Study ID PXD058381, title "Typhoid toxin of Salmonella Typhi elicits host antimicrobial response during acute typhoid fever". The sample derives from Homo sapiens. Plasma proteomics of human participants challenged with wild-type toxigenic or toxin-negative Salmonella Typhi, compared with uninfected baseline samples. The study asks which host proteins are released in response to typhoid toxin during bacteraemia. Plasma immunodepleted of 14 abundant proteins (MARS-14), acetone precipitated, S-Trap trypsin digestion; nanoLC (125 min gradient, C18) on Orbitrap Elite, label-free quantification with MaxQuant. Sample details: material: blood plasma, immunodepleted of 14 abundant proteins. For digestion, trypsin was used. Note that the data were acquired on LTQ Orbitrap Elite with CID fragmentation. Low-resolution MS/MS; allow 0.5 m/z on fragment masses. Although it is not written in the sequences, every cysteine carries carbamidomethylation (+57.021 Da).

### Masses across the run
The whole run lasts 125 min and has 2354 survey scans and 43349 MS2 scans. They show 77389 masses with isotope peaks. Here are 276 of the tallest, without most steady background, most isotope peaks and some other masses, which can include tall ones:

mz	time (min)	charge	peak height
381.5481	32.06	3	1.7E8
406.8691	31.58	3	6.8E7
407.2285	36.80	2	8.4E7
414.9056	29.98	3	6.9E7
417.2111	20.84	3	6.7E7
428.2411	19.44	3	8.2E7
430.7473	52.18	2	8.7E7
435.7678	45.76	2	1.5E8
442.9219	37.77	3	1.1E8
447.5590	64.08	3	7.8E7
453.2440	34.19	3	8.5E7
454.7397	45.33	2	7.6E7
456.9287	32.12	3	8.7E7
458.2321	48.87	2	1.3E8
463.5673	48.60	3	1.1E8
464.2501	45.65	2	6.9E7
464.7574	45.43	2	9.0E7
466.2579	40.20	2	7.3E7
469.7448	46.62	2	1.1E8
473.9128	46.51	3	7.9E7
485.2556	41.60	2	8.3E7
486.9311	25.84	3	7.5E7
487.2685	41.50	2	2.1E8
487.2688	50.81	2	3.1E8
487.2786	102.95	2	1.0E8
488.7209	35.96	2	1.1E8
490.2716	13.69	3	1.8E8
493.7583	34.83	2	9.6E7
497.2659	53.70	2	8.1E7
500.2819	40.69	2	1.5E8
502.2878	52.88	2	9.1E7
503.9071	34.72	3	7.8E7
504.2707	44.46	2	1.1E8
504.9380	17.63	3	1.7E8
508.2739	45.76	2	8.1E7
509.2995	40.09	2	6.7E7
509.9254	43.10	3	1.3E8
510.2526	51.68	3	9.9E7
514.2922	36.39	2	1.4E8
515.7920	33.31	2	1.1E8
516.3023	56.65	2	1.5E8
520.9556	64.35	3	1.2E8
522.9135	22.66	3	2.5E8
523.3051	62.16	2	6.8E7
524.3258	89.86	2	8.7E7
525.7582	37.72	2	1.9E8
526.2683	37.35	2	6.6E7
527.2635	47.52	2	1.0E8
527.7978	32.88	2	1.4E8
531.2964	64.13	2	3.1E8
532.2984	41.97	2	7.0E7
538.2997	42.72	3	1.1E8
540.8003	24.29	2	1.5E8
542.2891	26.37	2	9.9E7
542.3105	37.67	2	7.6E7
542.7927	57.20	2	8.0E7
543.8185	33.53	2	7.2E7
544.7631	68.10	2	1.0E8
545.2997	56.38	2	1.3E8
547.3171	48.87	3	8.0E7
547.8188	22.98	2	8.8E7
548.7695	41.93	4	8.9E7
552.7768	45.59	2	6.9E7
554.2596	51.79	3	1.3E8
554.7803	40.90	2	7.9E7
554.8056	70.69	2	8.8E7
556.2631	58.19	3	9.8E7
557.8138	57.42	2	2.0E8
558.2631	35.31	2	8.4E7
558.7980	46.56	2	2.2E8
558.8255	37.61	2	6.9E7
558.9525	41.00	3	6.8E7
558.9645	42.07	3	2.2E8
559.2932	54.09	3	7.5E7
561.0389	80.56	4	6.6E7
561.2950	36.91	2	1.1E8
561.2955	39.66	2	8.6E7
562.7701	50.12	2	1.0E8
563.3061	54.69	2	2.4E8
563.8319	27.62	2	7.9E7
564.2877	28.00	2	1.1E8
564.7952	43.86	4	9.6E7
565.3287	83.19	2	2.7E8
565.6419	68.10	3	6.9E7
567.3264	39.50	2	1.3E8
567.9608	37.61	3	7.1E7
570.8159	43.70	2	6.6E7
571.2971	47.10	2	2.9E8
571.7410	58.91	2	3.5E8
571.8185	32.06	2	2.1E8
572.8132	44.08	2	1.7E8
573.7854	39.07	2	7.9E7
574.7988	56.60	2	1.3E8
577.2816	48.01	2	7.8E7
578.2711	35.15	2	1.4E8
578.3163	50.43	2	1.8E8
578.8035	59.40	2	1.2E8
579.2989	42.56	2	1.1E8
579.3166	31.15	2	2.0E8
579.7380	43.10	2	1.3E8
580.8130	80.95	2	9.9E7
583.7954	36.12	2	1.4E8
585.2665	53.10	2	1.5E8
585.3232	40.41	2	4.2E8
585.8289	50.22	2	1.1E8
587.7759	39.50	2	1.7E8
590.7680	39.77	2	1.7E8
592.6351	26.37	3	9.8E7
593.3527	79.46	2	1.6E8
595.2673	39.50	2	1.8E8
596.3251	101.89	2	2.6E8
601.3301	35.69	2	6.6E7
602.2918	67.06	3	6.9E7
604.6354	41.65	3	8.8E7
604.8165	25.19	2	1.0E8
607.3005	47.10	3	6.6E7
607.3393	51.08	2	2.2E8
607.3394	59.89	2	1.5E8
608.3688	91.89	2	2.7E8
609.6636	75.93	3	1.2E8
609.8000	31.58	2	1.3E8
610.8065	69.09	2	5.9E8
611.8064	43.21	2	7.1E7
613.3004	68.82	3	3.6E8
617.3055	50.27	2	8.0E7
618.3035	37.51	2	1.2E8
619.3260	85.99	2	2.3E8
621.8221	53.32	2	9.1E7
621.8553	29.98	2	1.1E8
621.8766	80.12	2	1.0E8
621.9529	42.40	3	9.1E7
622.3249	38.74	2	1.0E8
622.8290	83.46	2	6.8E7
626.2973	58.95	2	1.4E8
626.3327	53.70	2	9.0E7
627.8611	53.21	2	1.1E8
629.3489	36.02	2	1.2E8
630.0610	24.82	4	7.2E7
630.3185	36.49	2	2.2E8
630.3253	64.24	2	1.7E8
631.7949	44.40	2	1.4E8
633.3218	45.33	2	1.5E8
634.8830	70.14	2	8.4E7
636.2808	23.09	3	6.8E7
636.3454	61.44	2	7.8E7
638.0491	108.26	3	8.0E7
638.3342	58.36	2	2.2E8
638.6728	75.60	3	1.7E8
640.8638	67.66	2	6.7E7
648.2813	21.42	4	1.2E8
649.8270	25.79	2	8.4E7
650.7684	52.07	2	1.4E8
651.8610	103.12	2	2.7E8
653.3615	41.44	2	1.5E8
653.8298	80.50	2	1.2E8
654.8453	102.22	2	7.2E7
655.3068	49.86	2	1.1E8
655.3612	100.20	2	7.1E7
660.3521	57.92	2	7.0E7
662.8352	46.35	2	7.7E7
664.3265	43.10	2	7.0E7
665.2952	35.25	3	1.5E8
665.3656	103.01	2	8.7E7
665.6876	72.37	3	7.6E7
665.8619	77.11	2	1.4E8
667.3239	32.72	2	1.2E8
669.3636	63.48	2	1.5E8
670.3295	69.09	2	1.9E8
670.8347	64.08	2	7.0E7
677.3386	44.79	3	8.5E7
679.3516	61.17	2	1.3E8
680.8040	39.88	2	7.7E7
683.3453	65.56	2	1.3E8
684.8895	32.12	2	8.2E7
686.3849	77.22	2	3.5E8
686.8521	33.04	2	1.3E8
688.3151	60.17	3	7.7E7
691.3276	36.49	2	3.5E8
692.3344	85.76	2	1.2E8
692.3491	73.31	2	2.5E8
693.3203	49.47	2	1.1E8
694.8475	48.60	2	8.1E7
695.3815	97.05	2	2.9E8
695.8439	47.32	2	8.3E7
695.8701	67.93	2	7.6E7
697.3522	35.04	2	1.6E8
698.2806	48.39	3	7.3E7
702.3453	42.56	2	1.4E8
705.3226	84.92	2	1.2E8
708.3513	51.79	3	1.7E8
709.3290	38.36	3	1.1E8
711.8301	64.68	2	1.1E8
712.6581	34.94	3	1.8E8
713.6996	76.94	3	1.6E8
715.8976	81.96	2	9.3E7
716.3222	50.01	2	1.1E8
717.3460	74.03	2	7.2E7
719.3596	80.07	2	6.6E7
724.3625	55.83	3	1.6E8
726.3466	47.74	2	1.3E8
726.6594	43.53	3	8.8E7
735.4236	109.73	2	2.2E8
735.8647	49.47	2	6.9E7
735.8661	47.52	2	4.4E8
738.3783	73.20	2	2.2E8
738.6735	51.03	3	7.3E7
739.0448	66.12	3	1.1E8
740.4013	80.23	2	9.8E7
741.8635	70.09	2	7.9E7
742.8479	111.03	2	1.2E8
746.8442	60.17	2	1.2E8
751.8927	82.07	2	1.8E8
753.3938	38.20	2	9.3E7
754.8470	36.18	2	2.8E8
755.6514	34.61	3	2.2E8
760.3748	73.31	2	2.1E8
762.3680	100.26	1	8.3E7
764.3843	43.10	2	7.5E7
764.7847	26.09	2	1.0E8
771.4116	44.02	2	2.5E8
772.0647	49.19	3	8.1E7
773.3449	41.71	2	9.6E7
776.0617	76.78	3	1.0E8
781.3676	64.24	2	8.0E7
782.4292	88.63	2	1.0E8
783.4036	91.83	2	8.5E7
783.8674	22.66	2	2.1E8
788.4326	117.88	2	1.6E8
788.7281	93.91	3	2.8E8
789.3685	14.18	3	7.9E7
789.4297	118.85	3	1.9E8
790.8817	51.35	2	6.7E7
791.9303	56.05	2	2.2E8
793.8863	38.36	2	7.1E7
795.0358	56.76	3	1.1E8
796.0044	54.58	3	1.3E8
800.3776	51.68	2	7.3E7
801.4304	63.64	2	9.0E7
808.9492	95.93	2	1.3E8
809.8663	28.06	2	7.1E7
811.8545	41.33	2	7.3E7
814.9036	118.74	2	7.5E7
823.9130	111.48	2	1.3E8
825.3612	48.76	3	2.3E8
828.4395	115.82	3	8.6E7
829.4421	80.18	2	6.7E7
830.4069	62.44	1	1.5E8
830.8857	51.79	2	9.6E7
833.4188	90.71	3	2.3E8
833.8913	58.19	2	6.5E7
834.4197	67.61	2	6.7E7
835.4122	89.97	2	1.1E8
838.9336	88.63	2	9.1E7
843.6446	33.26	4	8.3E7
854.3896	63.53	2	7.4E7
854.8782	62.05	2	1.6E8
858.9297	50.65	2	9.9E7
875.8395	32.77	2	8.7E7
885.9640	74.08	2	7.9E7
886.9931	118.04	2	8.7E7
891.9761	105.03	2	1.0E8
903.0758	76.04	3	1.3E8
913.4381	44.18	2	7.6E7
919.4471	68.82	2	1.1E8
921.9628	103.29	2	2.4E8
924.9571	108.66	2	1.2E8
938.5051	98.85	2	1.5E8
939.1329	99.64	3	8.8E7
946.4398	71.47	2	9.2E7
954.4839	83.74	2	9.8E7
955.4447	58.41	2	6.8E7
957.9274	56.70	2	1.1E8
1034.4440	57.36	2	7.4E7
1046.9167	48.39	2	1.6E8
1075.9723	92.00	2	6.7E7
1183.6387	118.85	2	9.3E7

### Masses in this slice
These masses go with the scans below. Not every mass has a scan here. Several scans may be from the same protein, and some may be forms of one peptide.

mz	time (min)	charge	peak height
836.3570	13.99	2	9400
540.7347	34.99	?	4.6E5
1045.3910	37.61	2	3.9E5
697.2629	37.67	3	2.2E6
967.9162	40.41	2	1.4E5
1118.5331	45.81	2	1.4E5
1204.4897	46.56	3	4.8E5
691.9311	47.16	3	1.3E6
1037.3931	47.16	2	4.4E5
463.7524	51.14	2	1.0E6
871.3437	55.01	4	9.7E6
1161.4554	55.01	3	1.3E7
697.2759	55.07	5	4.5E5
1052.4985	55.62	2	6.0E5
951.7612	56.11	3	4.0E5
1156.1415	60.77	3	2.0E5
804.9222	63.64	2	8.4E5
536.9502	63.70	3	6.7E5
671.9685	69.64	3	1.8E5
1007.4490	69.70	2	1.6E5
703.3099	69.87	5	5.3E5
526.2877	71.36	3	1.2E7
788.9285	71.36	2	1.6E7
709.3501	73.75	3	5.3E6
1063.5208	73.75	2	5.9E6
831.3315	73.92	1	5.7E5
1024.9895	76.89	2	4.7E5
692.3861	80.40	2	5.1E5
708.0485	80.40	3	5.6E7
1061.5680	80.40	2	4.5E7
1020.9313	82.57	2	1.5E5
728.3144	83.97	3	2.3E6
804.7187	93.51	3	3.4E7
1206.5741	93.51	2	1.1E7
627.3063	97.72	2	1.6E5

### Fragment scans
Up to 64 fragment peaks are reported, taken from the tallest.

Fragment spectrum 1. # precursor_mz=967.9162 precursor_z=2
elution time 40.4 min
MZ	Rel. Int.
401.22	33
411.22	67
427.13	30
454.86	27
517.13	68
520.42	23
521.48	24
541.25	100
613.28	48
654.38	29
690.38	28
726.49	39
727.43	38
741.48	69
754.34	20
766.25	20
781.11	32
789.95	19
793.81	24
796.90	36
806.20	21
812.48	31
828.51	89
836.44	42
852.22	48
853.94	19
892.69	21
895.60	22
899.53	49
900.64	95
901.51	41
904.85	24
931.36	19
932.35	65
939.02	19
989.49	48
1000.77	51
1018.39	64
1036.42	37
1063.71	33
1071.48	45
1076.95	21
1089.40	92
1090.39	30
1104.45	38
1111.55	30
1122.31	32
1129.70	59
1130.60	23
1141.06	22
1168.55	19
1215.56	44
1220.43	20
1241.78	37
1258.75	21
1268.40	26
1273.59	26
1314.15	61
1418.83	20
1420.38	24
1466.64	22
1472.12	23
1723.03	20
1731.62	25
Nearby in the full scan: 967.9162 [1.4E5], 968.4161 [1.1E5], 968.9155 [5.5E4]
Fragment annotation:
- 541.25: y5
- 654.38: y6
- 741.48: y7
- 828.51: y8
- 899.53: y9
- 1000.77: y10
- 1129.70: y11
- 1258.75: y12
- 1418.83: y13
- 789.95: y14^2+
- 853.94: y15^2+
- 517.13: b4
- 806.20: b6
- 1036.42: b8
- 1731.62: b15
- 1111.55: y11-H2O
- 1018.39: b8-H2O
- 1089.40: b9-H2O
- 1130.60: y11 isotope
Ranked matches: {"(+27.99)-AEQCCEETASSISLHGK": "low, 60%"}
Protein: Complement component C9 (C9, P02748), if the peptide is right

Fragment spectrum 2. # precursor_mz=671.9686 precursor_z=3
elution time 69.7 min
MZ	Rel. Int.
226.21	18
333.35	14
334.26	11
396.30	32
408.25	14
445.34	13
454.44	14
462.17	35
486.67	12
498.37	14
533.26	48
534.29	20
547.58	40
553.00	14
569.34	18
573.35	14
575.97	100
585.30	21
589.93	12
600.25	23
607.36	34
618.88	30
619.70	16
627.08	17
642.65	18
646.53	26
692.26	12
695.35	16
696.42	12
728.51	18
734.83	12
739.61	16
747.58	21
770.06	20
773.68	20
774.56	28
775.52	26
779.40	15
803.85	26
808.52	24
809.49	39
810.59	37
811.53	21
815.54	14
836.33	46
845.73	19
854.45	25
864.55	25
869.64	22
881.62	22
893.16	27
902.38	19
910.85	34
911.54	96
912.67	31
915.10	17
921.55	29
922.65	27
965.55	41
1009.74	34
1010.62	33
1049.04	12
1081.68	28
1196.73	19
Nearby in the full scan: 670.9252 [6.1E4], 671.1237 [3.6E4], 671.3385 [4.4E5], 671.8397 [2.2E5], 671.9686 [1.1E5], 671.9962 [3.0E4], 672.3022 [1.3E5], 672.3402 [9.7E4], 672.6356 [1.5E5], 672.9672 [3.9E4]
Fragment annotation:
- 408.25: y3
- 779.40: y6
- 836.33: y7
- 965.55: y8
- 547.58: y9^2+
- 695.35: b5
- 808.52: b6
- 921.55: b7
- 589.93: b9^2+
- 747.58: b12^2+
- 803.85: b13^2+
- 854.45: b14^2+ or y14-H2O^2+
Ranked matches: {"CQENYLIQEGEEITCK": "high, 90%"}
Protein: Complement factor H (CFH, P08603)

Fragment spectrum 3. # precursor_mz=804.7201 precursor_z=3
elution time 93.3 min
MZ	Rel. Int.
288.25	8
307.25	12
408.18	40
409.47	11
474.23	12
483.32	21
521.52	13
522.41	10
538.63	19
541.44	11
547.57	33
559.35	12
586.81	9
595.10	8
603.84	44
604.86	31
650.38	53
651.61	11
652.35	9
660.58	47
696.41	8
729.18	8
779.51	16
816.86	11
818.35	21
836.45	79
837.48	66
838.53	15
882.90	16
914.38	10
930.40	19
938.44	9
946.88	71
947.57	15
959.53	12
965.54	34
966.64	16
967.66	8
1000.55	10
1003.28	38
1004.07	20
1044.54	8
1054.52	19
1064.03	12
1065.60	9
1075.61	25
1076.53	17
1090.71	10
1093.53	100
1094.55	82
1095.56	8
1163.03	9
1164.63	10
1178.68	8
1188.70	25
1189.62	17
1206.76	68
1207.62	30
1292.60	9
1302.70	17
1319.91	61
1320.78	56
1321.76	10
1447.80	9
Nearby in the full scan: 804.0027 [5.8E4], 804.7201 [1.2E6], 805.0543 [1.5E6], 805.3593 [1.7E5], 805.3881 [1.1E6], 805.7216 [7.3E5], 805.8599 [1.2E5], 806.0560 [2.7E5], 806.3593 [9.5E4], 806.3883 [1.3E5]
Compared with scan 2, this peptide measures about 398.25 Da heavier. Recurring here: scan 2's y3, y6, y7 and y8. Moved by the same mass, divided by the ion's charge: scan 2's b12^2+ to 946.88 (b16^2+ here), b13^2+ to 1003.28 (b17^2+ here).
Fragment annotation:
- 307.25: y2
- 408.18: y3
- 521.52: y4
- 650.38: y5
- 779.51: y6
- 836.45: y7
- 965.54: y8
- 483.32: y8^2+
- 1064.03: y17^2+
- 559.35: b5
- 930.40: b8
- 1447.80: b12
- 946.88: b16^2+
- 1003.28: b17^2+
- 818.35: y7-H2O
- 947.57: y8-H2O
- 541.44: b5-H2O
- 1044.54: b18-H2O^2+
- 1065.60: a9
- 1178.68: a10
- 547.57: y9^2+ or b9^2+
- 595.10: b10-H2O^2+ or y10-H2O^2+
- 603.84: y10^2+ or b10^2+
- 660.58: y11^2+ or b11^2+
- 1075.61: b9-H2O or y9-H2O
- 1093.53: y9 or b9
- 1188.70: b10-H2O or y10-H2O
- 1206.76: y10 or b10
- 1302.70: y11-NH3 or b11-NH3
- 1319.91: y11 or b11
- 966.64: y8 isotope
Ranked matches: {"VSVLCQENYLIQEGEEITCK": "very high, 99%"}
Protein: Complement factor H (CFH, P08603)

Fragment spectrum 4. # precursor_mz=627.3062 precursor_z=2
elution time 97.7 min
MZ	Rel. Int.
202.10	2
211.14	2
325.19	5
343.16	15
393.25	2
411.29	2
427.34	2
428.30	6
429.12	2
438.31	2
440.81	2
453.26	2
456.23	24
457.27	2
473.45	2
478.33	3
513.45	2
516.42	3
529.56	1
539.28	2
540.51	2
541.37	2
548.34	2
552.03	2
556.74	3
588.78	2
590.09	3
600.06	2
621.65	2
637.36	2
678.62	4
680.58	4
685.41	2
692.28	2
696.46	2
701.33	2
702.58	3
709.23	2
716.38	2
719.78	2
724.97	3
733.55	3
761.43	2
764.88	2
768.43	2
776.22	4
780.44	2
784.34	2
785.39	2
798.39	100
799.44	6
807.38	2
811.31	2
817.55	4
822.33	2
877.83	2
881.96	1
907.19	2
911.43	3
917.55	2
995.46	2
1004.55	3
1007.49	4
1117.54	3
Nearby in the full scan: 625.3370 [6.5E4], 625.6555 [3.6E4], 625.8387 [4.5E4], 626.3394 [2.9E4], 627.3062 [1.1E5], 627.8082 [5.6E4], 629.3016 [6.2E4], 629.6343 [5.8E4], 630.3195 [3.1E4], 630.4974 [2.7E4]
Fragment annotation:
- 798.39: y6
- 911.43: y7
- 556.74: y9^2+
- 343.16: b3
- 456.23: b4
- 1007.49: y8-H2O
- 325.19: b3-H2O
- 428.30: a4
- 799.44: y6 isotope
Ranked matches: {"(+27.99)-ISNIPDEYFK": "high, 90%"}
Protein: Lumican (LUM, P51884)

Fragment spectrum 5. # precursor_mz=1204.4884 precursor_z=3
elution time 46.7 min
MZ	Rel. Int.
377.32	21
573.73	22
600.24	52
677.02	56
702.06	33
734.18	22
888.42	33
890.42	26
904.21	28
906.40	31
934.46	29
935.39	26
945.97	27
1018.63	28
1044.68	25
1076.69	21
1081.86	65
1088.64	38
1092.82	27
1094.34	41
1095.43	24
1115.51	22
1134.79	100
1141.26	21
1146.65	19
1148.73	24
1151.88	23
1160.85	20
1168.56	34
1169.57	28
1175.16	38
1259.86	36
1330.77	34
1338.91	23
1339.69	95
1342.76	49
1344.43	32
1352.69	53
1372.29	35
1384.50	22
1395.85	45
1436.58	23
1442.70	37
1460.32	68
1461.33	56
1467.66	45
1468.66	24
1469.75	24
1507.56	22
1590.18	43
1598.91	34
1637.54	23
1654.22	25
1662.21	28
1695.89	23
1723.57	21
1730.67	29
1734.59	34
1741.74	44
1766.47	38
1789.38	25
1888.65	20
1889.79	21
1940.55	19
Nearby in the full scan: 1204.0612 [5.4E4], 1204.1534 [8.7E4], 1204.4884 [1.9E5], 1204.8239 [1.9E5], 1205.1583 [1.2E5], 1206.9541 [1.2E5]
Fragment annotation:
- 600.24: y5
- 888.42: y7
- 1088.64: y9
- 1352.69: y11
- 677.02: y11^2+
- 1467.66: y12
- 1888.65: y15
- 702.06: y17^3+
- 1338.91: y21^2+
- 1395.85: y22^2+
- 1460.32: y23^2+
- 1741.74: y27^2+
- 934.46: b7
- 1094.34: b8
- 1344.43: b10
- 1507.56: b11
- 1095.43: b8 isotope
- 1468.66: y12 isotope
- 1889.79: y15 isotope
Ranked matches: {"KCQCDELCSYYQSCCTDYTAECKPQVTR picked at isotope +1": "high, 85%"}
Protein: Vitronectin (VTN, P04004)

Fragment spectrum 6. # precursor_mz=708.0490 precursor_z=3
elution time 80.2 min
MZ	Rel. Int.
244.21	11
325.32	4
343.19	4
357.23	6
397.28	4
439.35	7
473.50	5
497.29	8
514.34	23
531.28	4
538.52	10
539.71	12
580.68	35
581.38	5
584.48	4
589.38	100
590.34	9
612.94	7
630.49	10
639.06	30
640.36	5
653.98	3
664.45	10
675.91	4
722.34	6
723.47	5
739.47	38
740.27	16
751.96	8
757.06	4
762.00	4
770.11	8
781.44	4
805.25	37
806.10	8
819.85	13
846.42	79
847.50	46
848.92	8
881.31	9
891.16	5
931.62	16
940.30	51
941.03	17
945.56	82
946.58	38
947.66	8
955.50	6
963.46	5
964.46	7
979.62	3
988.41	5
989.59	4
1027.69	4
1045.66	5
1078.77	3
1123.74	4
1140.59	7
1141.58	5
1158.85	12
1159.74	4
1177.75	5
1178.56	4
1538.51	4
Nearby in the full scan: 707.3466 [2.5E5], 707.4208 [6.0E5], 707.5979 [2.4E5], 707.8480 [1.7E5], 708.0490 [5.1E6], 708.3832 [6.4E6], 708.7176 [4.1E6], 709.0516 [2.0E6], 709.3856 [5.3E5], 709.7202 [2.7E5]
Fragment annotation:
- 244.21: y2
- 357.23: y3
- 584.48: y5
- 846.42: y7
- 945.56: y8
- 473.50: y8^2+
- 1158.85: y10
- 805.25: y14^2+
- 514.34: b5
- 739.47: b7
- 964.46: b9
- 539.71: b10^2+
- 1177.75: b11
- 589.38: b11^2+
- 639.06: b12^2+
- 770.11: b14^2+
- 819.85: b15^2+
- 940.30: b17^2+
- 497.29: b5-NH3
- 722.34: b7-NH3
- 979.62: b18-H2O^2+
- 740.27: b7 isotope
- 847.50: y7 isotope
- 946.58: y8 isotope
- 1159.74: y10 isotope
- 1178.56: b11 isotope
Ranked matches: {"VVNNSPQPQNVVFDVQIPK": "very high, 99%"}
Protein: Inter-alpha-trypsin inhibitor heavy chain H2 (ITIH2, P19823)

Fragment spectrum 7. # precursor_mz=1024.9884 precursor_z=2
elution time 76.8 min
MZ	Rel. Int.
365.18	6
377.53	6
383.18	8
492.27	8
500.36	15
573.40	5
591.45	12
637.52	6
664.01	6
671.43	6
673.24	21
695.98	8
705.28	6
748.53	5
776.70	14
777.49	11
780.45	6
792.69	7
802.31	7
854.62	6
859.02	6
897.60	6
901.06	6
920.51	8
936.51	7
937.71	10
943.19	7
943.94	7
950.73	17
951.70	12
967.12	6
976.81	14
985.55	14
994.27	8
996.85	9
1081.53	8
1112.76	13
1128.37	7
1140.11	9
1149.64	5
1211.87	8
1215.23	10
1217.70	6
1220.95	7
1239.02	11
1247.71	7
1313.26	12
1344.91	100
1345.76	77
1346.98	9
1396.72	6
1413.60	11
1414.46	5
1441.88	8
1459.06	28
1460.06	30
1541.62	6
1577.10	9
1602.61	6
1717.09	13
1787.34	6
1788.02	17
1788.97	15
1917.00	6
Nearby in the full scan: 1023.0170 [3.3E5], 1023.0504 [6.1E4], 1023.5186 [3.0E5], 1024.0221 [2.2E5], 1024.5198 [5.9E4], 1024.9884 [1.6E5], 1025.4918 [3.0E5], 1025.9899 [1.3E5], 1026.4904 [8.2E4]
Fragment annotation:
- 637.52: y5
- 950.73: y8
- 1344.91: y12
- 673.24: y12^2+
- 1459.06: y13
- 492.27: b4
- 591.45: b5
- 1788.02: b16
- 664.01: y12-H2O^2+
- 1441.88: y13-NH3
- 573.40: b5-H2O
- 1081.53: b10-H2O
- 951.70: y8 isotope
- 1345.76: y12 isotope
- 1460.06: y13 isotope
- 1788.97: b16 isotope
Ranked matches: {"(+27.99)-DTSCVNPPTVQNAYIVSR": "moderate, 75%", "DTS(+27.99)CVNPPTVQNAYIVSR": "very low, 10%"}
Protein: Complement factor H (CFH, P08603)

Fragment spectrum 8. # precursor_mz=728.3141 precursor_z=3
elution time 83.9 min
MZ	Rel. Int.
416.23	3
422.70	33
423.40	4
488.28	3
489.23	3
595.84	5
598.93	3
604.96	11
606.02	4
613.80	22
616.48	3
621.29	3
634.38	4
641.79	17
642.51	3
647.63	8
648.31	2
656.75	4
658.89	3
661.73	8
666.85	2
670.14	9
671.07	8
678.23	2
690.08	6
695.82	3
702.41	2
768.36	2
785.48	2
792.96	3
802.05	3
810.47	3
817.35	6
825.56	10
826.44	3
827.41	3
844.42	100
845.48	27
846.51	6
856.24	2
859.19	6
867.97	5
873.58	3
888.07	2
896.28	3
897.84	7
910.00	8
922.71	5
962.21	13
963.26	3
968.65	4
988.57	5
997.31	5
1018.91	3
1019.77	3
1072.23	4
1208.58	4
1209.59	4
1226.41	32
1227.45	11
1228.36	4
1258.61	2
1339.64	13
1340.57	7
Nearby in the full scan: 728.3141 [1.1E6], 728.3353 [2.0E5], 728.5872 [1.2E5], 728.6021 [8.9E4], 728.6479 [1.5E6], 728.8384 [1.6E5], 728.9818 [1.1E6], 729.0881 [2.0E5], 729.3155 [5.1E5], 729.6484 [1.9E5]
Fragment annotation:
- 634.38: y5
- 844.42: y7
- 422.70: y7^2+
- 621.29: b5
- 678.23: b6
- 896.28: b7
- 997.31: b8
- 1226.41: b10
- 613.80: b10^2+
- 1339.64: b11
- 670.14: b11^2+
- 604.96: b10-H2O^2+
- 845.48: y7 isotope
- 1227.45: b10 isotope
- 1340.57: b11 isotope
Ranked matches: {"ECDTDGW(+31.99)TNDIPICEVVK": "low, 40%"}
Protein: Complement factor H (CFH, P08603), if the peptide is right

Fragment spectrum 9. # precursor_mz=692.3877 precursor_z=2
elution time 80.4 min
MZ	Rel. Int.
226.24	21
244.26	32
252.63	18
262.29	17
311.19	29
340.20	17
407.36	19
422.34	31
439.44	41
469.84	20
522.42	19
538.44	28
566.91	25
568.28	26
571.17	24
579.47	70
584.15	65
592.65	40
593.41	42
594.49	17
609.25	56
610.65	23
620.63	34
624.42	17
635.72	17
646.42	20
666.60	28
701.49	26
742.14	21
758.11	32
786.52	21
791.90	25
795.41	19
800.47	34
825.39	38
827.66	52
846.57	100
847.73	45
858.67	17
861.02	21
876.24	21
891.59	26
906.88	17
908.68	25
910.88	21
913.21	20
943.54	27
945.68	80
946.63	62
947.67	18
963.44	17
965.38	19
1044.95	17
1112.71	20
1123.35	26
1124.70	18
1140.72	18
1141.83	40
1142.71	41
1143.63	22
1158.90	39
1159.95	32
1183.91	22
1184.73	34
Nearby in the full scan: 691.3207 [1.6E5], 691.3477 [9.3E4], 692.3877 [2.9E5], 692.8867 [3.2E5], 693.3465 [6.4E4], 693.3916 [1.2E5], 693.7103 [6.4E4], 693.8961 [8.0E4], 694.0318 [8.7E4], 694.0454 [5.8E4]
Relative to scan 6, the neutral mass is about 738.36 Da lighter. The two peak together, so the shorter may have broken off the longer in the ion source. The peaks in common include scan 6's y2, y7, y8 and y10. Moved by the same mass: scan 6's b9 to 226.24 (b2 here), b11 to 439.44 (b4 here).
Fragment annotation:
- 244.26: y2
- 846.57: y7
- 945.68: y8
- 1158.90: y10
- 226.24: b2
- 340.20: b3
- 439.44: b4
- 538.44: b5
- 800.47: b7
- 1140.72: b10
- 422.34: b4-NH3
- 1112.71: a10
- 847.73: y7 isotope
- 946.63: y8 isotope
- 1159.95: y10 isotope
Ranked matches: {"PQNVVFDVQIPK": "very high, 98%"}
Protein: Inter-alpha-trypsin inhibitor heavy chain H2 (ITIH2, P19823)

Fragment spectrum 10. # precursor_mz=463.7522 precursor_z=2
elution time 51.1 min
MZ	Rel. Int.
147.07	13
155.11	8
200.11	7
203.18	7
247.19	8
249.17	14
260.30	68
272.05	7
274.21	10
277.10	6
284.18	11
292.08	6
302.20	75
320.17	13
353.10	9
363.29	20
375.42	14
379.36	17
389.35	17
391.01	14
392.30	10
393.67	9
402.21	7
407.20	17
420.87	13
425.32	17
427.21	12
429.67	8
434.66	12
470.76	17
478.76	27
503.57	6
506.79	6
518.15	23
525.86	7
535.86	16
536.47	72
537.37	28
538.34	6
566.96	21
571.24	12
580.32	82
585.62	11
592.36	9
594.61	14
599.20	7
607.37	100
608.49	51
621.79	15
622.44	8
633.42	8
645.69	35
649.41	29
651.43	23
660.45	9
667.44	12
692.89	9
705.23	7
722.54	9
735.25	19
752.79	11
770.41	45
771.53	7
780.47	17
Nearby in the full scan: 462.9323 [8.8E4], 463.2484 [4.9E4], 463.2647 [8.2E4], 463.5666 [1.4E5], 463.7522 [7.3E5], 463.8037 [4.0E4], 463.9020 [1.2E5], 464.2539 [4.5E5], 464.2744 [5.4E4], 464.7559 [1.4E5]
Fragment annotation:
- 147.07: y1
- 260.30: y2
- 389.35: y3
- 536.47: y4
- 607.37: y5
- 770.41: y6
- 320.17: b2
- 538.34: b4
- 667.44: b5
- 780.47: b6
- 302.20: b2-H2O
- 649.41: b5-H2O
- 292.08: a2
- 363.29: a3
- 537.37: y4 isotope
- 608.49: y5 isotope
- 771.53: y6 isotope
Ranked matches: {"(+27.99)-KYAFELK": "high, 90%"}
Protein: Complement component C9 (C9, P02748) (or a close relative)

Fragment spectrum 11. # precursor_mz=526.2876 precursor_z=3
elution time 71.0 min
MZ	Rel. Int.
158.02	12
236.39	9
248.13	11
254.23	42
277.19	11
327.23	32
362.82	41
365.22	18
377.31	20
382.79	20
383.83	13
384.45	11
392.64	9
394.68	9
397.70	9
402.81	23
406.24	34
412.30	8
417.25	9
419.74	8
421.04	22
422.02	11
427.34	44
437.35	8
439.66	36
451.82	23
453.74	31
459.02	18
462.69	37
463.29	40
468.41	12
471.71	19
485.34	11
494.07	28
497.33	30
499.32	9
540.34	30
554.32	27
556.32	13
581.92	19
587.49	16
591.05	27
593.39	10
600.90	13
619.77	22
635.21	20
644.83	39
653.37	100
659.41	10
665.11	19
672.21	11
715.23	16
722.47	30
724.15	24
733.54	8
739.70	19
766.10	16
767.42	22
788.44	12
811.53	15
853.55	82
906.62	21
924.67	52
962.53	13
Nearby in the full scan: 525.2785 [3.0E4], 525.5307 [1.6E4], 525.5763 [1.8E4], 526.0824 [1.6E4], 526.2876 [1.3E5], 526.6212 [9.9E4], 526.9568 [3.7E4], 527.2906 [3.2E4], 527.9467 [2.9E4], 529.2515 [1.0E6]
Fragment annotation:
- 248.13: y2
- 377.31: y3
- 540.34: y4
- 853.55: y7
- 427.34: y7^2+
- 254.23: b2
- 554.32: b4
- 362.82: b6^2+
- 811.53: b7
- 406.24: b7^2+
- 600.90: b10^2+
- 412.30: a3
- 327.23: b5^2+ or y5^2+
- 462.69: y8^2+ or b8^2+
- 653.37: y5 or b5
- 924.67: y8 or b8
Ranked matches: {"RPWNVASLIYETK": "very high, 99%"}
Protein: Complement component C9 (C9, P02748)

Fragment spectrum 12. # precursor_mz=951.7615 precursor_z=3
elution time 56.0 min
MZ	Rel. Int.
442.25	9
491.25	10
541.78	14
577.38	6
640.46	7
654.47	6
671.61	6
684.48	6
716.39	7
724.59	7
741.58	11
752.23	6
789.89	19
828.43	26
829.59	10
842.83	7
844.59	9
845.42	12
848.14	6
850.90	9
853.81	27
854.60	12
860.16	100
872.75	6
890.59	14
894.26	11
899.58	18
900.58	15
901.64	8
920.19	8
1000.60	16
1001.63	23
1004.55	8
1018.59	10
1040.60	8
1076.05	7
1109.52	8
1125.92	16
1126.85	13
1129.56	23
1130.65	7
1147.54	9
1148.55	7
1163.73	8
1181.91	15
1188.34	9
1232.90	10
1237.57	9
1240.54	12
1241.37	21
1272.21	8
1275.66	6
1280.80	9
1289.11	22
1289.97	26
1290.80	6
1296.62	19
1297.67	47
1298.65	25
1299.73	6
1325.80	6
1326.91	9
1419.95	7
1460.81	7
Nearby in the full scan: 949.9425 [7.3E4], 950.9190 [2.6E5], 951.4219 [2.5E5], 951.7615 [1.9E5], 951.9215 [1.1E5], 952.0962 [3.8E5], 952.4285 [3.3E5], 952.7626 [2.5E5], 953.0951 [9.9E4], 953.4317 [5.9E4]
Fragment annotation:
- 654.47: y6
- 741.58: y7
- 828.43: y8
- 899.58: y9
- 1000.60: y10
- 1129.56: y11
- 1125.92: y20^2+
- 1240.54: y22^2+
- 1289.11: y23^2+
- 860.16: y23^3+
- 1018.59: b9
- 1147.54: b10
- 1275.66: b11
- 1325.80: b23^2+
- 724.59: y7-NH3
- 1004.55: b17-H2O^2+
- 829.59: y8 isotope
- 1148.55: b10 isotope
Ranked matches: {"(+27.99)-FTPTETNKAEQCCEETASSISLHGK": "high, 90%"}
Protein: Complement component C9 (C9, P02748)

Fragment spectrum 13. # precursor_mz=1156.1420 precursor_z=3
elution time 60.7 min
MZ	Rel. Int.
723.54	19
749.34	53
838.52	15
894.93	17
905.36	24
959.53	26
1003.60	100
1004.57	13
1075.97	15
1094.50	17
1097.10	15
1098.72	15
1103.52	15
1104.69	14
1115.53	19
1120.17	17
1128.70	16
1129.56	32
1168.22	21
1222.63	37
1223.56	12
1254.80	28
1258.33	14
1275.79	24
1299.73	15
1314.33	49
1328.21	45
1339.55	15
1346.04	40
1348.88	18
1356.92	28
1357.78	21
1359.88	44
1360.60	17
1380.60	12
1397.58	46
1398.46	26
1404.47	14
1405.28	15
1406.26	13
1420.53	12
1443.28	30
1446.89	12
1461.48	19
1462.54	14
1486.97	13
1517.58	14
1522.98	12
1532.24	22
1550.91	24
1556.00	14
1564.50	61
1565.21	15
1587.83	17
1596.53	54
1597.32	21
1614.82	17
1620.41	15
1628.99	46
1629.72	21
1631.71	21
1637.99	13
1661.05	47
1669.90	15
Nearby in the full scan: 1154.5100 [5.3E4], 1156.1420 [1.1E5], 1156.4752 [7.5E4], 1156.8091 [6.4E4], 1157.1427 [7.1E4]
Fragment annotation:
- 749.34: y6
- 959.53: y8
- 1115.53: y9
- 723.54: y12^2+
- 838.52: y14^2+
- 1003.60: y17^2+
- 1275.79: y22^2+
- 905.36: y23^3+
- 1461.48: b12
- 1631.71: b14
- 1254.80: b21^2+
- 1359.88: b23^2+
- 1596.53: b27^2+
- 1661.05: b28^2+
- 1462.54: b12 isotope
Ranked matches: {"CN(-17.03)M(+15.99)GYEYSERGDAVCTESGWRPLPSCEEK": "very low, 25%"}
Protein: Complement factor H (CFH, P08603), if the peptide is right

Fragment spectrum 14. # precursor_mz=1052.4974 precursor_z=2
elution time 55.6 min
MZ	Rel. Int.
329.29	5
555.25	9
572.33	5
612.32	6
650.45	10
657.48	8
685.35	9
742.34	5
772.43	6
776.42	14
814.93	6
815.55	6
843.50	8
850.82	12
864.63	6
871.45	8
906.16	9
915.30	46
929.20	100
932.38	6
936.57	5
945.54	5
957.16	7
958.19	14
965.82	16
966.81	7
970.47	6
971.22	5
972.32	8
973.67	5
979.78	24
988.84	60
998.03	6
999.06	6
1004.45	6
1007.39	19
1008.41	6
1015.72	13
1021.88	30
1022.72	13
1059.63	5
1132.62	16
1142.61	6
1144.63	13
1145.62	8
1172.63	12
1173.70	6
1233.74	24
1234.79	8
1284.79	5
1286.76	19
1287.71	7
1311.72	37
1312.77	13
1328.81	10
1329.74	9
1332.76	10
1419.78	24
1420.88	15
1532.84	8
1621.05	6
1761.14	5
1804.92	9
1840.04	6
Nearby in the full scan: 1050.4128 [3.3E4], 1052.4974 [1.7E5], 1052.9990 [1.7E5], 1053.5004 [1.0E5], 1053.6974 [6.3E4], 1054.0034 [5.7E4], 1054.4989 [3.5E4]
Fragment annotation:
- 776.42: y7
- 932.38: y8
- 1132.62: y10
- 1233.74: y11
- 1332.76: y12
- 1419.78: y13
- 1532.84: y14
- 572.33: b5
- 685.35: b6
- 772.43: b7
- 871.45: b8
- 1059.63: b10
- 1172.63: b11
- 1328.81: b12
- 864.63: b16^2+
- 929.20: b17^2+
- 979.78: b18^2+
- 555.25: b5-NH3
- 1311.72: b12-NH3
- 1840.04: b17-NH3
- 657.48: a6
- 843.50: a8
- 1144.63: a11
- 1173.70: b11 isotope
- 1234.79: y11 isotope
- 1312.77: b12-NH3 isotope
- 1329.74: b12 isotope
- 1420.88: y13 isotope
Ranked matches: {"CRGQ(-17.03)SISVTSIRPCAAETQ": "moderate, 65%"}
Protein: Complement component C7 (C7, P10643), if the peptide is right

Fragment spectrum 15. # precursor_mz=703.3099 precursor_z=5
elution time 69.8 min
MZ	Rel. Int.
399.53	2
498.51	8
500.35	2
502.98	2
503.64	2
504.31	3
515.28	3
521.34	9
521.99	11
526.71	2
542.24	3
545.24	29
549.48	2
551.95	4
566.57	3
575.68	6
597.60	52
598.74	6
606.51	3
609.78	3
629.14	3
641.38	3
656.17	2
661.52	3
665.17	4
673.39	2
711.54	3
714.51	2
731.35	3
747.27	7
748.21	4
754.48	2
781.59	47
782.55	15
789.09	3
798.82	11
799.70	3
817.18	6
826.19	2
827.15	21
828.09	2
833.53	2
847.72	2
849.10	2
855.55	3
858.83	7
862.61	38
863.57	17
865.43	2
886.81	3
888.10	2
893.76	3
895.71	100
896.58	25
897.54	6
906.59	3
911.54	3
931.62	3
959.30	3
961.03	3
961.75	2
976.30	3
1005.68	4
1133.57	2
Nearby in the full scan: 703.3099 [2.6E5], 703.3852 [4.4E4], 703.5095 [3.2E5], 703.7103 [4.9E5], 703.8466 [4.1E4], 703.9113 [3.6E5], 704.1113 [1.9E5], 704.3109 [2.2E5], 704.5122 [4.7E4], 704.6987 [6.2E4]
Fragment annotation:
- 895.71: y16^2+
- 597.60: y16^3+
- 862.61: b15^2+
- 827.15: b14^2+ or b22^3+
Ranked matches: {"GNEALVHHMEVFQCAPEMDSVPHFSGPCDSK": "moderate, 80%"}
Protein: Dopamine beta-hydroxylase (DBH, P09172), if the peptide is right

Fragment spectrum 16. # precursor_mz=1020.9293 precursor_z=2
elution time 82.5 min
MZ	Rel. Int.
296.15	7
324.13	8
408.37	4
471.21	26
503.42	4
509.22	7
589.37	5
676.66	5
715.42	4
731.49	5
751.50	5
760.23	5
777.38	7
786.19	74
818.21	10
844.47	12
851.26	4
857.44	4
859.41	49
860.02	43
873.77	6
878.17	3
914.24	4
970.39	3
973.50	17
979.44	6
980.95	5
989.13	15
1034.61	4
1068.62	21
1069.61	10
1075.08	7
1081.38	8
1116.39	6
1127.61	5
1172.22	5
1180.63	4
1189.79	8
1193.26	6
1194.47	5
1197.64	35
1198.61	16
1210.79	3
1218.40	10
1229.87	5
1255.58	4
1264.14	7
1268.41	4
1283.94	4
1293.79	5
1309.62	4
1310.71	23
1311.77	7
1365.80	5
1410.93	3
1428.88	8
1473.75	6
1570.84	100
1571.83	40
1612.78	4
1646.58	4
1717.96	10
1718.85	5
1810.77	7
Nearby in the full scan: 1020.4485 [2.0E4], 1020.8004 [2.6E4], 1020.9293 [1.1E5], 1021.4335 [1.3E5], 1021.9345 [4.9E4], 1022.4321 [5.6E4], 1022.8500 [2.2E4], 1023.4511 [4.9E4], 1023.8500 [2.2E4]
Fragment annotation:
- 509.22: y4
- 751.50: y6
- 1068.62: y9
- 1197.64: y10
- 1310.71: y11
- 1473.75: y12
- 1570.84: y13
- 786.19: y13^2+
- 1717.96: y14
- 859.41: y14^2+
- 324.13: b2
- 471.21: b3
- 731.49: b5
- 844.47: b6
- 973.50: b7
- 1127.61: b9
- 1180.63: y10-NH3
- 296.15: a2
- 1069.61: y9 isotope
- 1198.61: y10 isotope
- 1311.77: y11 isotope
- 1571.83: y13 isotope
- 1718.85: y14 isotope
Ranked matches: {"CYFPYLEN(-17.03)GYNQNYGR": "moderate, 65%"}
Protein: Complement factor H (CFH, P08603) (or a close relative), if the peptide is right

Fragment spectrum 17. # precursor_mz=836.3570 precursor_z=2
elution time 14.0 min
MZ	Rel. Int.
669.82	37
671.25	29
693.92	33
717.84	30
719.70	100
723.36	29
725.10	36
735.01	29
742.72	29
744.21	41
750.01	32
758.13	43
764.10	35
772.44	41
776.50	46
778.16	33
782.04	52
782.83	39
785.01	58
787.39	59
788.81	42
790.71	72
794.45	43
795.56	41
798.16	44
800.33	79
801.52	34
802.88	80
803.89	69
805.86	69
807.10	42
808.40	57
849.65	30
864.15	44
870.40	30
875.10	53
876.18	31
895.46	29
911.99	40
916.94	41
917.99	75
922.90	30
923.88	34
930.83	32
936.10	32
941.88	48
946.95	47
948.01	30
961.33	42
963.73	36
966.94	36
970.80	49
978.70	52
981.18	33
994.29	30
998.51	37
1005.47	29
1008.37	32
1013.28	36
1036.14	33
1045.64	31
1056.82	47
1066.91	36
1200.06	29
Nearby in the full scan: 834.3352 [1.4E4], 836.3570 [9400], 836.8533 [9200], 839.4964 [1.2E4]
Fragment annotation: no ion series assigned
Ranked matches: none found

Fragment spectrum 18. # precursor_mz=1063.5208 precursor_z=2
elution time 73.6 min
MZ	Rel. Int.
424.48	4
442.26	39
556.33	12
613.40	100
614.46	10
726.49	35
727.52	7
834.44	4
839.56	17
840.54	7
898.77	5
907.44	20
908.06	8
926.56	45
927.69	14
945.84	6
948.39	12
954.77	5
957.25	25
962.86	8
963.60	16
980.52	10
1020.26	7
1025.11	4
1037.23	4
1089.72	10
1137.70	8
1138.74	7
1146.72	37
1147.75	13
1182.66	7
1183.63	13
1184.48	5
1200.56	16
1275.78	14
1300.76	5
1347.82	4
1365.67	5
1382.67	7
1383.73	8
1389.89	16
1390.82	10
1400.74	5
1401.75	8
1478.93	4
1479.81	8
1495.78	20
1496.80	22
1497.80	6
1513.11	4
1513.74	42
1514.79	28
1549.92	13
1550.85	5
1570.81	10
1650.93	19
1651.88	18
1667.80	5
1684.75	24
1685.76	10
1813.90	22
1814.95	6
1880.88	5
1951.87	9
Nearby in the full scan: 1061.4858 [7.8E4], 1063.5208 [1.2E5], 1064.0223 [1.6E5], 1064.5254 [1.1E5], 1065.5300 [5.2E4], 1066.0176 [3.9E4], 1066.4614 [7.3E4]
Fragment annotation:
- 442.26: y4
- 556.33: y5
- 613.40: y6
- 726.49: y7
- 839.56: y8
- 926.56: y9
- 1089.72: y10
- 1146.72: y11
- 1275.78: y12
- 1389.89: y13
- 1549.92: y14
- 1650.93: y15
- 1813.90: y16
- 907.44: y16^2+
- 957.25: y17^2+
- 980.52: b8
- 1200.56: b10
- 1400.74: b12
- 1513.74: b13
- 1570.81: b14
- 1684.75: b15
- 1880.88: b17
- 1951.87: b18
- 834.44: b7-NH3
- 1182.66: b10-H2O
- 1382.67: b12-H2O
- 1383.73: b12-NH3
- 1495.78: b13-H2O
- 1496.80: b13-NH3
- 1667.80: b15-NH3
- 614.46: y6 isotope
- 727.52: y7 isotope
- 840.54: y8 isotope
- 927.69: y9 isotope
- 1147.75: y11 isotope
- 1390.82: y13 isotope
- 1497.80: b13-NH3 isotope
- 1514.79: b13 isotope
- 1550.85: y14 isotope
- 1651.88: y15 isotope
- 1685.76: b15 isotope
- 1814.95: y16 isotope
Ranked matches: {"NVVYTCNEGYSLIGNPVAR": "very high, 99%"}
Protein: Complement component C7 (C7, P10643)

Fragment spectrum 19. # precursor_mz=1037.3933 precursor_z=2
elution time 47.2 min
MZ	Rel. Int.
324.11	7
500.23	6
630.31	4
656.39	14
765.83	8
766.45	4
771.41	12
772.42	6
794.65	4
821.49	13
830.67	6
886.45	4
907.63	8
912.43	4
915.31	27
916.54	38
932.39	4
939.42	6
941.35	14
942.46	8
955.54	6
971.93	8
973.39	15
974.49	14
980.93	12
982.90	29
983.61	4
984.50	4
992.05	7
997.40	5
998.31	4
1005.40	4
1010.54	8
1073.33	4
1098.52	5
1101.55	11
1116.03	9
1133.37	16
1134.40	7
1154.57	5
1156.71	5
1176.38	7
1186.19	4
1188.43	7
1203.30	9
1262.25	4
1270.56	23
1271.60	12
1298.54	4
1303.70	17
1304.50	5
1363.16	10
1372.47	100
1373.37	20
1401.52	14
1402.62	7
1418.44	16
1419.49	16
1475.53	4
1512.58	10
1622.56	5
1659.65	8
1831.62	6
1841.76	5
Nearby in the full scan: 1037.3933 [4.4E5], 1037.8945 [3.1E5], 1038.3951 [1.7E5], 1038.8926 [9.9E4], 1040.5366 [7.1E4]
Fragment annotation:
- 656.39: y5
- 771.41: y6
- 886.45: y7
- 973.39: y8
- 1133.37: y9
- 1270.56: y10
- 1401.52: y11
- 765.83: y12^2+
- 1659.65: y13
- 1831.62: y15
- 916.54: y15^2+
- 980.93: y16^2+
- 941.35: b8
- 1101.55: b9
- 1188.43: b10
- 1418.44: b12
- 1475.53: b13
- 1622.56: b14
- 1512.58: y12-H2O
- 821.49: y13-H2O^2+
- 907.63: y15-H2O^2+
- 971.93: y16-H2O^2+
- 772.42: y6 isotope
- 942.46: b8 isotope
- 1134.40: y9 isotope
- 1271.60: y10 isotope
- 1402.62: y11 isotope
- 1419.49: b12 isotope
Ranked matches: {"IEGDEEMHCSDDGFW(+31.99)SK": "high, 85%"}
Protein: Complement factor H (CFH, P08603)

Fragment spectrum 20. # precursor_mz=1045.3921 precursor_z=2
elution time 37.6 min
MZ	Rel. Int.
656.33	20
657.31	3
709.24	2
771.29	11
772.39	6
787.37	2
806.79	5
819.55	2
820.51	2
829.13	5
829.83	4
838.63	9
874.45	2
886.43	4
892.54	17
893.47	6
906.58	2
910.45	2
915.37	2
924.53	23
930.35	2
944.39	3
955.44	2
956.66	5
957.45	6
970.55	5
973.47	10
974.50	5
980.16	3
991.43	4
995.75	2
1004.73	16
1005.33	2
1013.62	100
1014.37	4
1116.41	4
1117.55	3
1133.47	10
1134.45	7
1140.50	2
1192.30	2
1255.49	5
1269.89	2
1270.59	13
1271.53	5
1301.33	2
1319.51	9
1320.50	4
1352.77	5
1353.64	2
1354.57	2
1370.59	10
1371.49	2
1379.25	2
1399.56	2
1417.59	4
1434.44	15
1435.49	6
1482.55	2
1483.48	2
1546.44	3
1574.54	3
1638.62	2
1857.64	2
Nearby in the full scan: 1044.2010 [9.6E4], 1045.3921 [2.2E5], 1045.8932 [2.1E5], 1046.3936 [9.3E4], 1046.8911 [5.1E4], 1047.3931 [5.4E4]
Relative to scan 19, the neutral mass is about 16.00 Da heavier. Recurring here: that scan's y5, y6, y7, y8, y9 and y10. Shifted by that mass, divided by the ion's charge: scan 19's b8 to 957.45, b12 to 1434.44, b14 to 1638.62, y11 to 1417.59, y15^2+ to 924.53.
Fragment annotation:
- 656.33: y5
- 771.29: y6
- 886.43: y7
- 973.47: y8
- 1133.47: y9
- 1270.59: y10
- 1417.59: y11
- 838.63: y13^2+
- 924.53: y15^2+
- 957.45: b8
- 1319.51: b11
- 1434.44: b12
- 1638.62: b14
- 955.44: y8-H2O
- 1116.41: y9-NH3
- 1399.56: y11-H2O
- 657.31: y5 isotope
- 772.39: y6 isotope
- 974.50: y8 isotope
- 1134.45: y9 isotope
- 1271.53: y10 isotope
- 1320.50: b11 isotope
- 1435.49: b12 isotope
Ranked matches: {"IEGDEEM(+15.99)HCSDDGFW(+31.99)SK": "high, 85%"}
Protein: Complement factor H (CFH, P08603)

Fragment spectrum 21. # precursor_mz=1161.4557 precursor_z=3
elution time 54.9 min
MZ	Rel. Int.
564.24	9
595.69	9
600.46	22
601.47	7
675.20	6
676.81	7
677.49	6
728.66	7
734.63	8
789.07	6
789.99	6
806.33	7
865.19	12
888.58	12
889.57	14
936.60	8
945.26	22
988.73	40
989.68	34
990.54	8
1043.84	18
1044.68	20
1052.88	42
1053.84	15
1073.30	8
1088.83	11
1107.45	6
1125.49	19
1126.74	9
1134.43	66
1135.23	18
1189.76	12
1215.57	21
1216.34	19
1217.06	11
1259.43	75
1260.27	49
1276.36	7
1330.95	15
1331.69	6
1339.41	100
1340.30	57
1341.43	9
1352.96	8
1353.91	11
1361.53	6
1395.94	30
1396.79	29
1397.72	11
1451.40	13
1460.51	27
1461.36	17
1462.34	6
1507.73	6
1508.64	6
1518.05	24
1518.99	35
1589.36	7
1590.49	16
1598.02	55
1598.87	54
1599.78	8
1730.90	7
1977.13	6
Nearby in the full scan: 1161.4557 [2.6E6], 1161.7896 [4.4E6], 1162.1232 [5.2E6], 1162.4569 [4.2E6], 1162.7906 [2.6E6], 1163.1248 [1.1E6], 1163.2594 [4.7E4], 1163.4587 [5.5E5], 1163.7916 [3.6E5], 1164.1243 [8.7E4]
Fragment annotation:
- 600.46: y5
- 888.58: y7
- 1189.76: y10
- 676.81: y11^2+
- 734.63: y12^2+
- 865.19: y14^2+
- 945.26: y15^2+
- 988.73: y16^2+
- 1052.88: y17^2+
- 1134.43: y18^2+
- 1215.57: y19^2+
- 1259.43: y20^2+
- 1339.41: y21^2+
- 1395.94: y22^2+
- 1460.51: y23^2+
- 1518.05: y24^2+
- 1598.02: y25^2+
- 564.24: b4
- 806.33: b6
- 675.20: b5-H2O
- 789.07: b6-NH3
- 1361.53: b10-H2O
- 1043.84: y17-NH3^2+ or y17-H2O^2+
- 1451.40: y23-H2O^2+ or y23-NH3^2+
- 601.47: y5 isotope
Ranked matches: {"CQCDELCSYYQSCCTDYTAECKPQVTR": "very high, 99%"}
Protein: Vitronectin (VTN, P04004)

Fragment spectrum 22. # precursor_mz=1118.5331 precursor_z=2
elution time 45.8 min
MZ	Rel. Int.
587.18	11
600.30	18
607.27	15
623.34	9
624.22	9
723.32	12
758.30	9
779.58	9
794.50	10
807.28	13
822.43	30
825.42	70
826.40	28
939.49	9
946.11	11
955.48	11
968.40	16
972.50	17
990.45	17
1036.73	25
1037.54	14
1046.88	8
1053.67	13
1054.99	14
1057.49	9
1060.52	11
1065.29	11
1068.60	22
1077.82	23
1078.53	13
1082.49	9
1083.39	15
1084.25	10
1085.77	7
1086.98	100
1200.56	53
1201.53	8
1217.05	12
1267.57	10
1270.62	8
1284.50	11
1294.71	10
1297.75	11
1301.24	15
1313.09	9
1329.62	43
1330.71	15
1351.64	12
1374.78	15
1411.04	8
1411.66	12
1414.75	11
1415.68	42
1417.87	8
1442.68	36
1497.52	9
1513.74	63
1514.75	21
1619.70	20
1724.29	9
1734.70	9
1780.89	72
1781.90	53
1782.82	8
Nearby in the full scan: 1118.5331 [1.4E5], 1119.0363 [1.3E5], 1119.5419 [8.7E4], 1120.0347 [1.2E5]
Fragment annotation:
- 600.30: y5
- 825.42: y7
- 939.49: y8
- 1200.56: y10
- 1329.62: y11
- 1442.68: y12
- 1513.74: y13
- 1780.89: y16
- 723.32: b8
- 794.50: b9
- 1297.75: b13
- 1411.66: b14
- 1082.49: y9-NH3
- 607.27: b7-NH3
- 1619.70: b16-NH3
- 826.40: y7 isotope
- 1201.53: y10 isotope
- 1330.71: y11 isotope
- 1514.75: y13 isotope
- 1781.90: y16 isotope
Ranked matches: {"AGAQQPAVALETCNPQPCPAR": "very high, 99%"}
Protein: A disintegrin and metalloproteinase with thrombospondin motifs 13 (ADAMTS13, Q76LX8)

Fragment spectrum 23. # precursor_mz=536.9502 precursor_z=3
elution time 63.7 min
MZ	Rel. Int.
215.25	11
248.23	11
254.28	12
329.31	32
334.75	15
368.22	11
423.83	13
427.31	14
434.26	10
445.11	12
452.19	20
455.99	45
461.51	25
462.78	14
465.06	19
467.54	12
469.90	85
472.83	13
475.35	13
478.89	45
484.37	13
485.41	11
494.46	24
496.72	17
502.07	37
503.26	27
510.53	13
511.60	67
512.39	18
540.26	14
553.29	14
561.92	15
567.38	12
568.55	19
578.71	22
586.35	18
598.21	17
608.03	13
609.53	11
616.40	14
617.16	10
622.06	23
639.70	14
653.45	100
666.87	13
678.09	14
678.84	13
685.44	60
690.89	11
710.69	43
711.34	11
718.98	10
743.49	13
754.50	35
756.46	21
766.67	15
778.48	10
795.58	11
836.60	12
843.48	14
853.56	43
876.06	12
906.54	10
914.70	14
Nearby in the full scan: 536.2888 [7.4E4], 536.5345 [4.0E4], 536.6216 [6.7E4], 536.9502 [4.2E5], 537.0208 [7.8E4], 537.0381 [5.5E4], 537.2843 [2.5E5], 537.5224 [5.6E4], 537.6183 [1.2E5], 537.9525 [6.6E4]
Relative to scan 11, the neutral mass is about 31.99 Da heavier. The peaks in common include scan 11's b2, y2, y4, y7 and y7^2+. Moved by the same mass: that scan's b4 to 586.35, b7 to 843.48.
Fragment annotation:
- 248.23: y2
- 540.26: y4
- 653.45: y5
- 853.56: y7
- 427.31: y7^2+
- 462.78: y8^2+
- 254.28: b2
- 586.35: b4
- 685.44: b5
- 756.46: b6
- 843.48: b7
- 478.89: b8^2+
- 469.90: b8-H2O^2+
Ranked matches: {"RPW(+31.99)NVASLIYETK": "high, 85%"}
Protein: Complement component C9 (C9, P02748)

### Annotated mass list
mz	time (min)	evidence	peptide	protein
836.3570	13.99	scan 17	unassigned	-
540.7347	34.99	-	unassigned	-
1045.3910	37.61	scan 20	IEGDEEM(+15.99)HCSDDGFW(+31.99)SK	CFH
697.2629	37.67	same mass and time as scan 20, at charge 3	IEGDEEM(+15.99)HCSDDGFW(+31.99)SK	CFH
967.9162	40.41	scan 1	(+27.99)-AEQCCEETASSISLHGK (uncertain)	C9, if the peptide is right
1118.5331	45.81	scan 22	AGAQQPAVALETCNPQPCPAR	ADAMTS13
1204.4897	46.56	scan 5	KCQCDELCSYYQSCCTDYTAECKPQVTR picked at isotope +1	VTN
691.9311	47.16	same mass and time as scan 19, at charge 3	IEGDEEMHCSDDGFW(+31.99)SK	CFH
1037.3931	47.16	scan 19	IEGDEEMHCSDDGFW(+31.99)SK	CFH
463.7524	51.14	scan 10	(+27.99)-KYAFELK	C9 (or a close relative)
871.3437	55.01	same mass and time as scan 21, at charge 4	CQCDELCSYYQSCCTDYTAECKPQVTR	VTN
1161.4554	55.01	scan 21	CQCDELCSYYQSCCTDYTAECKPQVTR	VTN
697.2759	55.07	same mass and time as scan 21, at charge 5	CQCDELCSYYQSCCTDYTAECKPQVTR	VTN
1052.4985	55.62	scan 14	CRGQ(-17.03)SISVTSIRPCAAETQ (uncertain)	C7, if the peptide is right
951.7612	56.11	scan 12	(+27.99)-FTPTETNKAEQCCEETASSISLHGK	C9
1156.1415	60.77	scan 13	CN(-17.03)M(+15.99)GYEYSERGDAVCTESGWRPLPSCEEK (only a guess)	CFH, if the peptide is right
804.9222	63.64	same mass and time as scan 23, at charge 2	RPW(+31.99)NVASLIYETK	C9
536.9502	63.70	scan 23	RPW(+31.99)NVASLIYETK	C9
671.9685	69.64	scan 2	CQENYLIQEGEEITCK	CFH
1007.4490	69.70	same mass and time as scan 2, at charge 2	CQENYLIQEGEEITCK	CFH
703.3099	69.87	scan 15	GNEALVHHMEVFQCAPEMDSVPHFSGPCDSK (uncertain)	DBH, if the peptide is right
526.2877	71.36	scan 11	RPWNVASLIYETK	C9
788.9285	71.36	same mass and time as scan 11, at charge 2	RPWNVASLIYETK	C9
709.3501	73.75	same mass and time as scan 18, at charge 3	NVVYTCNEGYSLIGNPVAR	C7
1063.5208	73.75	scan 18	NVVYTCNEGYSLIGNPVAR	C7
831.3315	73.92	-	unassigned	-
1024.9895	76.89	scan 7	(+27.99)-DTSCVNPPTVQNAYIVSR (site uncertain)	CFH
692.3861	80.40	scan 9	PQNVVFDVQIPK	ITIH2
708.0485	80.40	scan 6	VVNNSPQPQNVVFDVQIPK	ITIH2
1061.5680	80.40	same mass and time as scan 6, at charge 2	VVNNSPQPQNVVFDVQIPK	ITIH2
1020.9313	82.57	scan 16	CYFPYLEN(-17.03)GYNQNYGR (uncertain)	CFH (or a close relative), if the peptide is right
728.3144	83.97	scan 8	ECDTDGW(+31.99)TNDIPICEVVK (only a guess)	CFH, if the peptide is right
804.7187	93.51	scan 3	VSVLCQENYLIQEGEEITCK	CFH
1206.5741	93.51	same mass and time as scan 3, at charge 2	VSVLCQENYLIQEGEEITCK	CFH
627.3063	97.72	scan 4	(+27.99)-ISNIPDEYFK	LUM

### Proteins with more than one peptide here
- Scans 2, 3, 7, 19 and 20: 4 peptides of Complement factor H (CFH, P08603). These scans cover residues 184-200, 835-854 and 1045-1062 of its 1231 residues. Scans 8, 13 and 16 may belong here too.
- Scans 5 and 21: 2 peptides of Vitronectin (VTN, P04004). These scans cover residues 37-64 of its 478 residues.
- Scans 6 and 9: 2 peptides of Inter-alpha-trypsin inhibitor heavy chain H2 (ITIH2, P19823). These scans cover residues 94-112 of its 946 residues.
- Scans 10, 11, 12 and 23: 3 peptides of Complement component C9 (C9, P02748). These scans cover residues 195-207, 243-267 and 435-441 of its 559 residues. 1 of the peptides could also come from a close relative. Scan 1 may belong here too.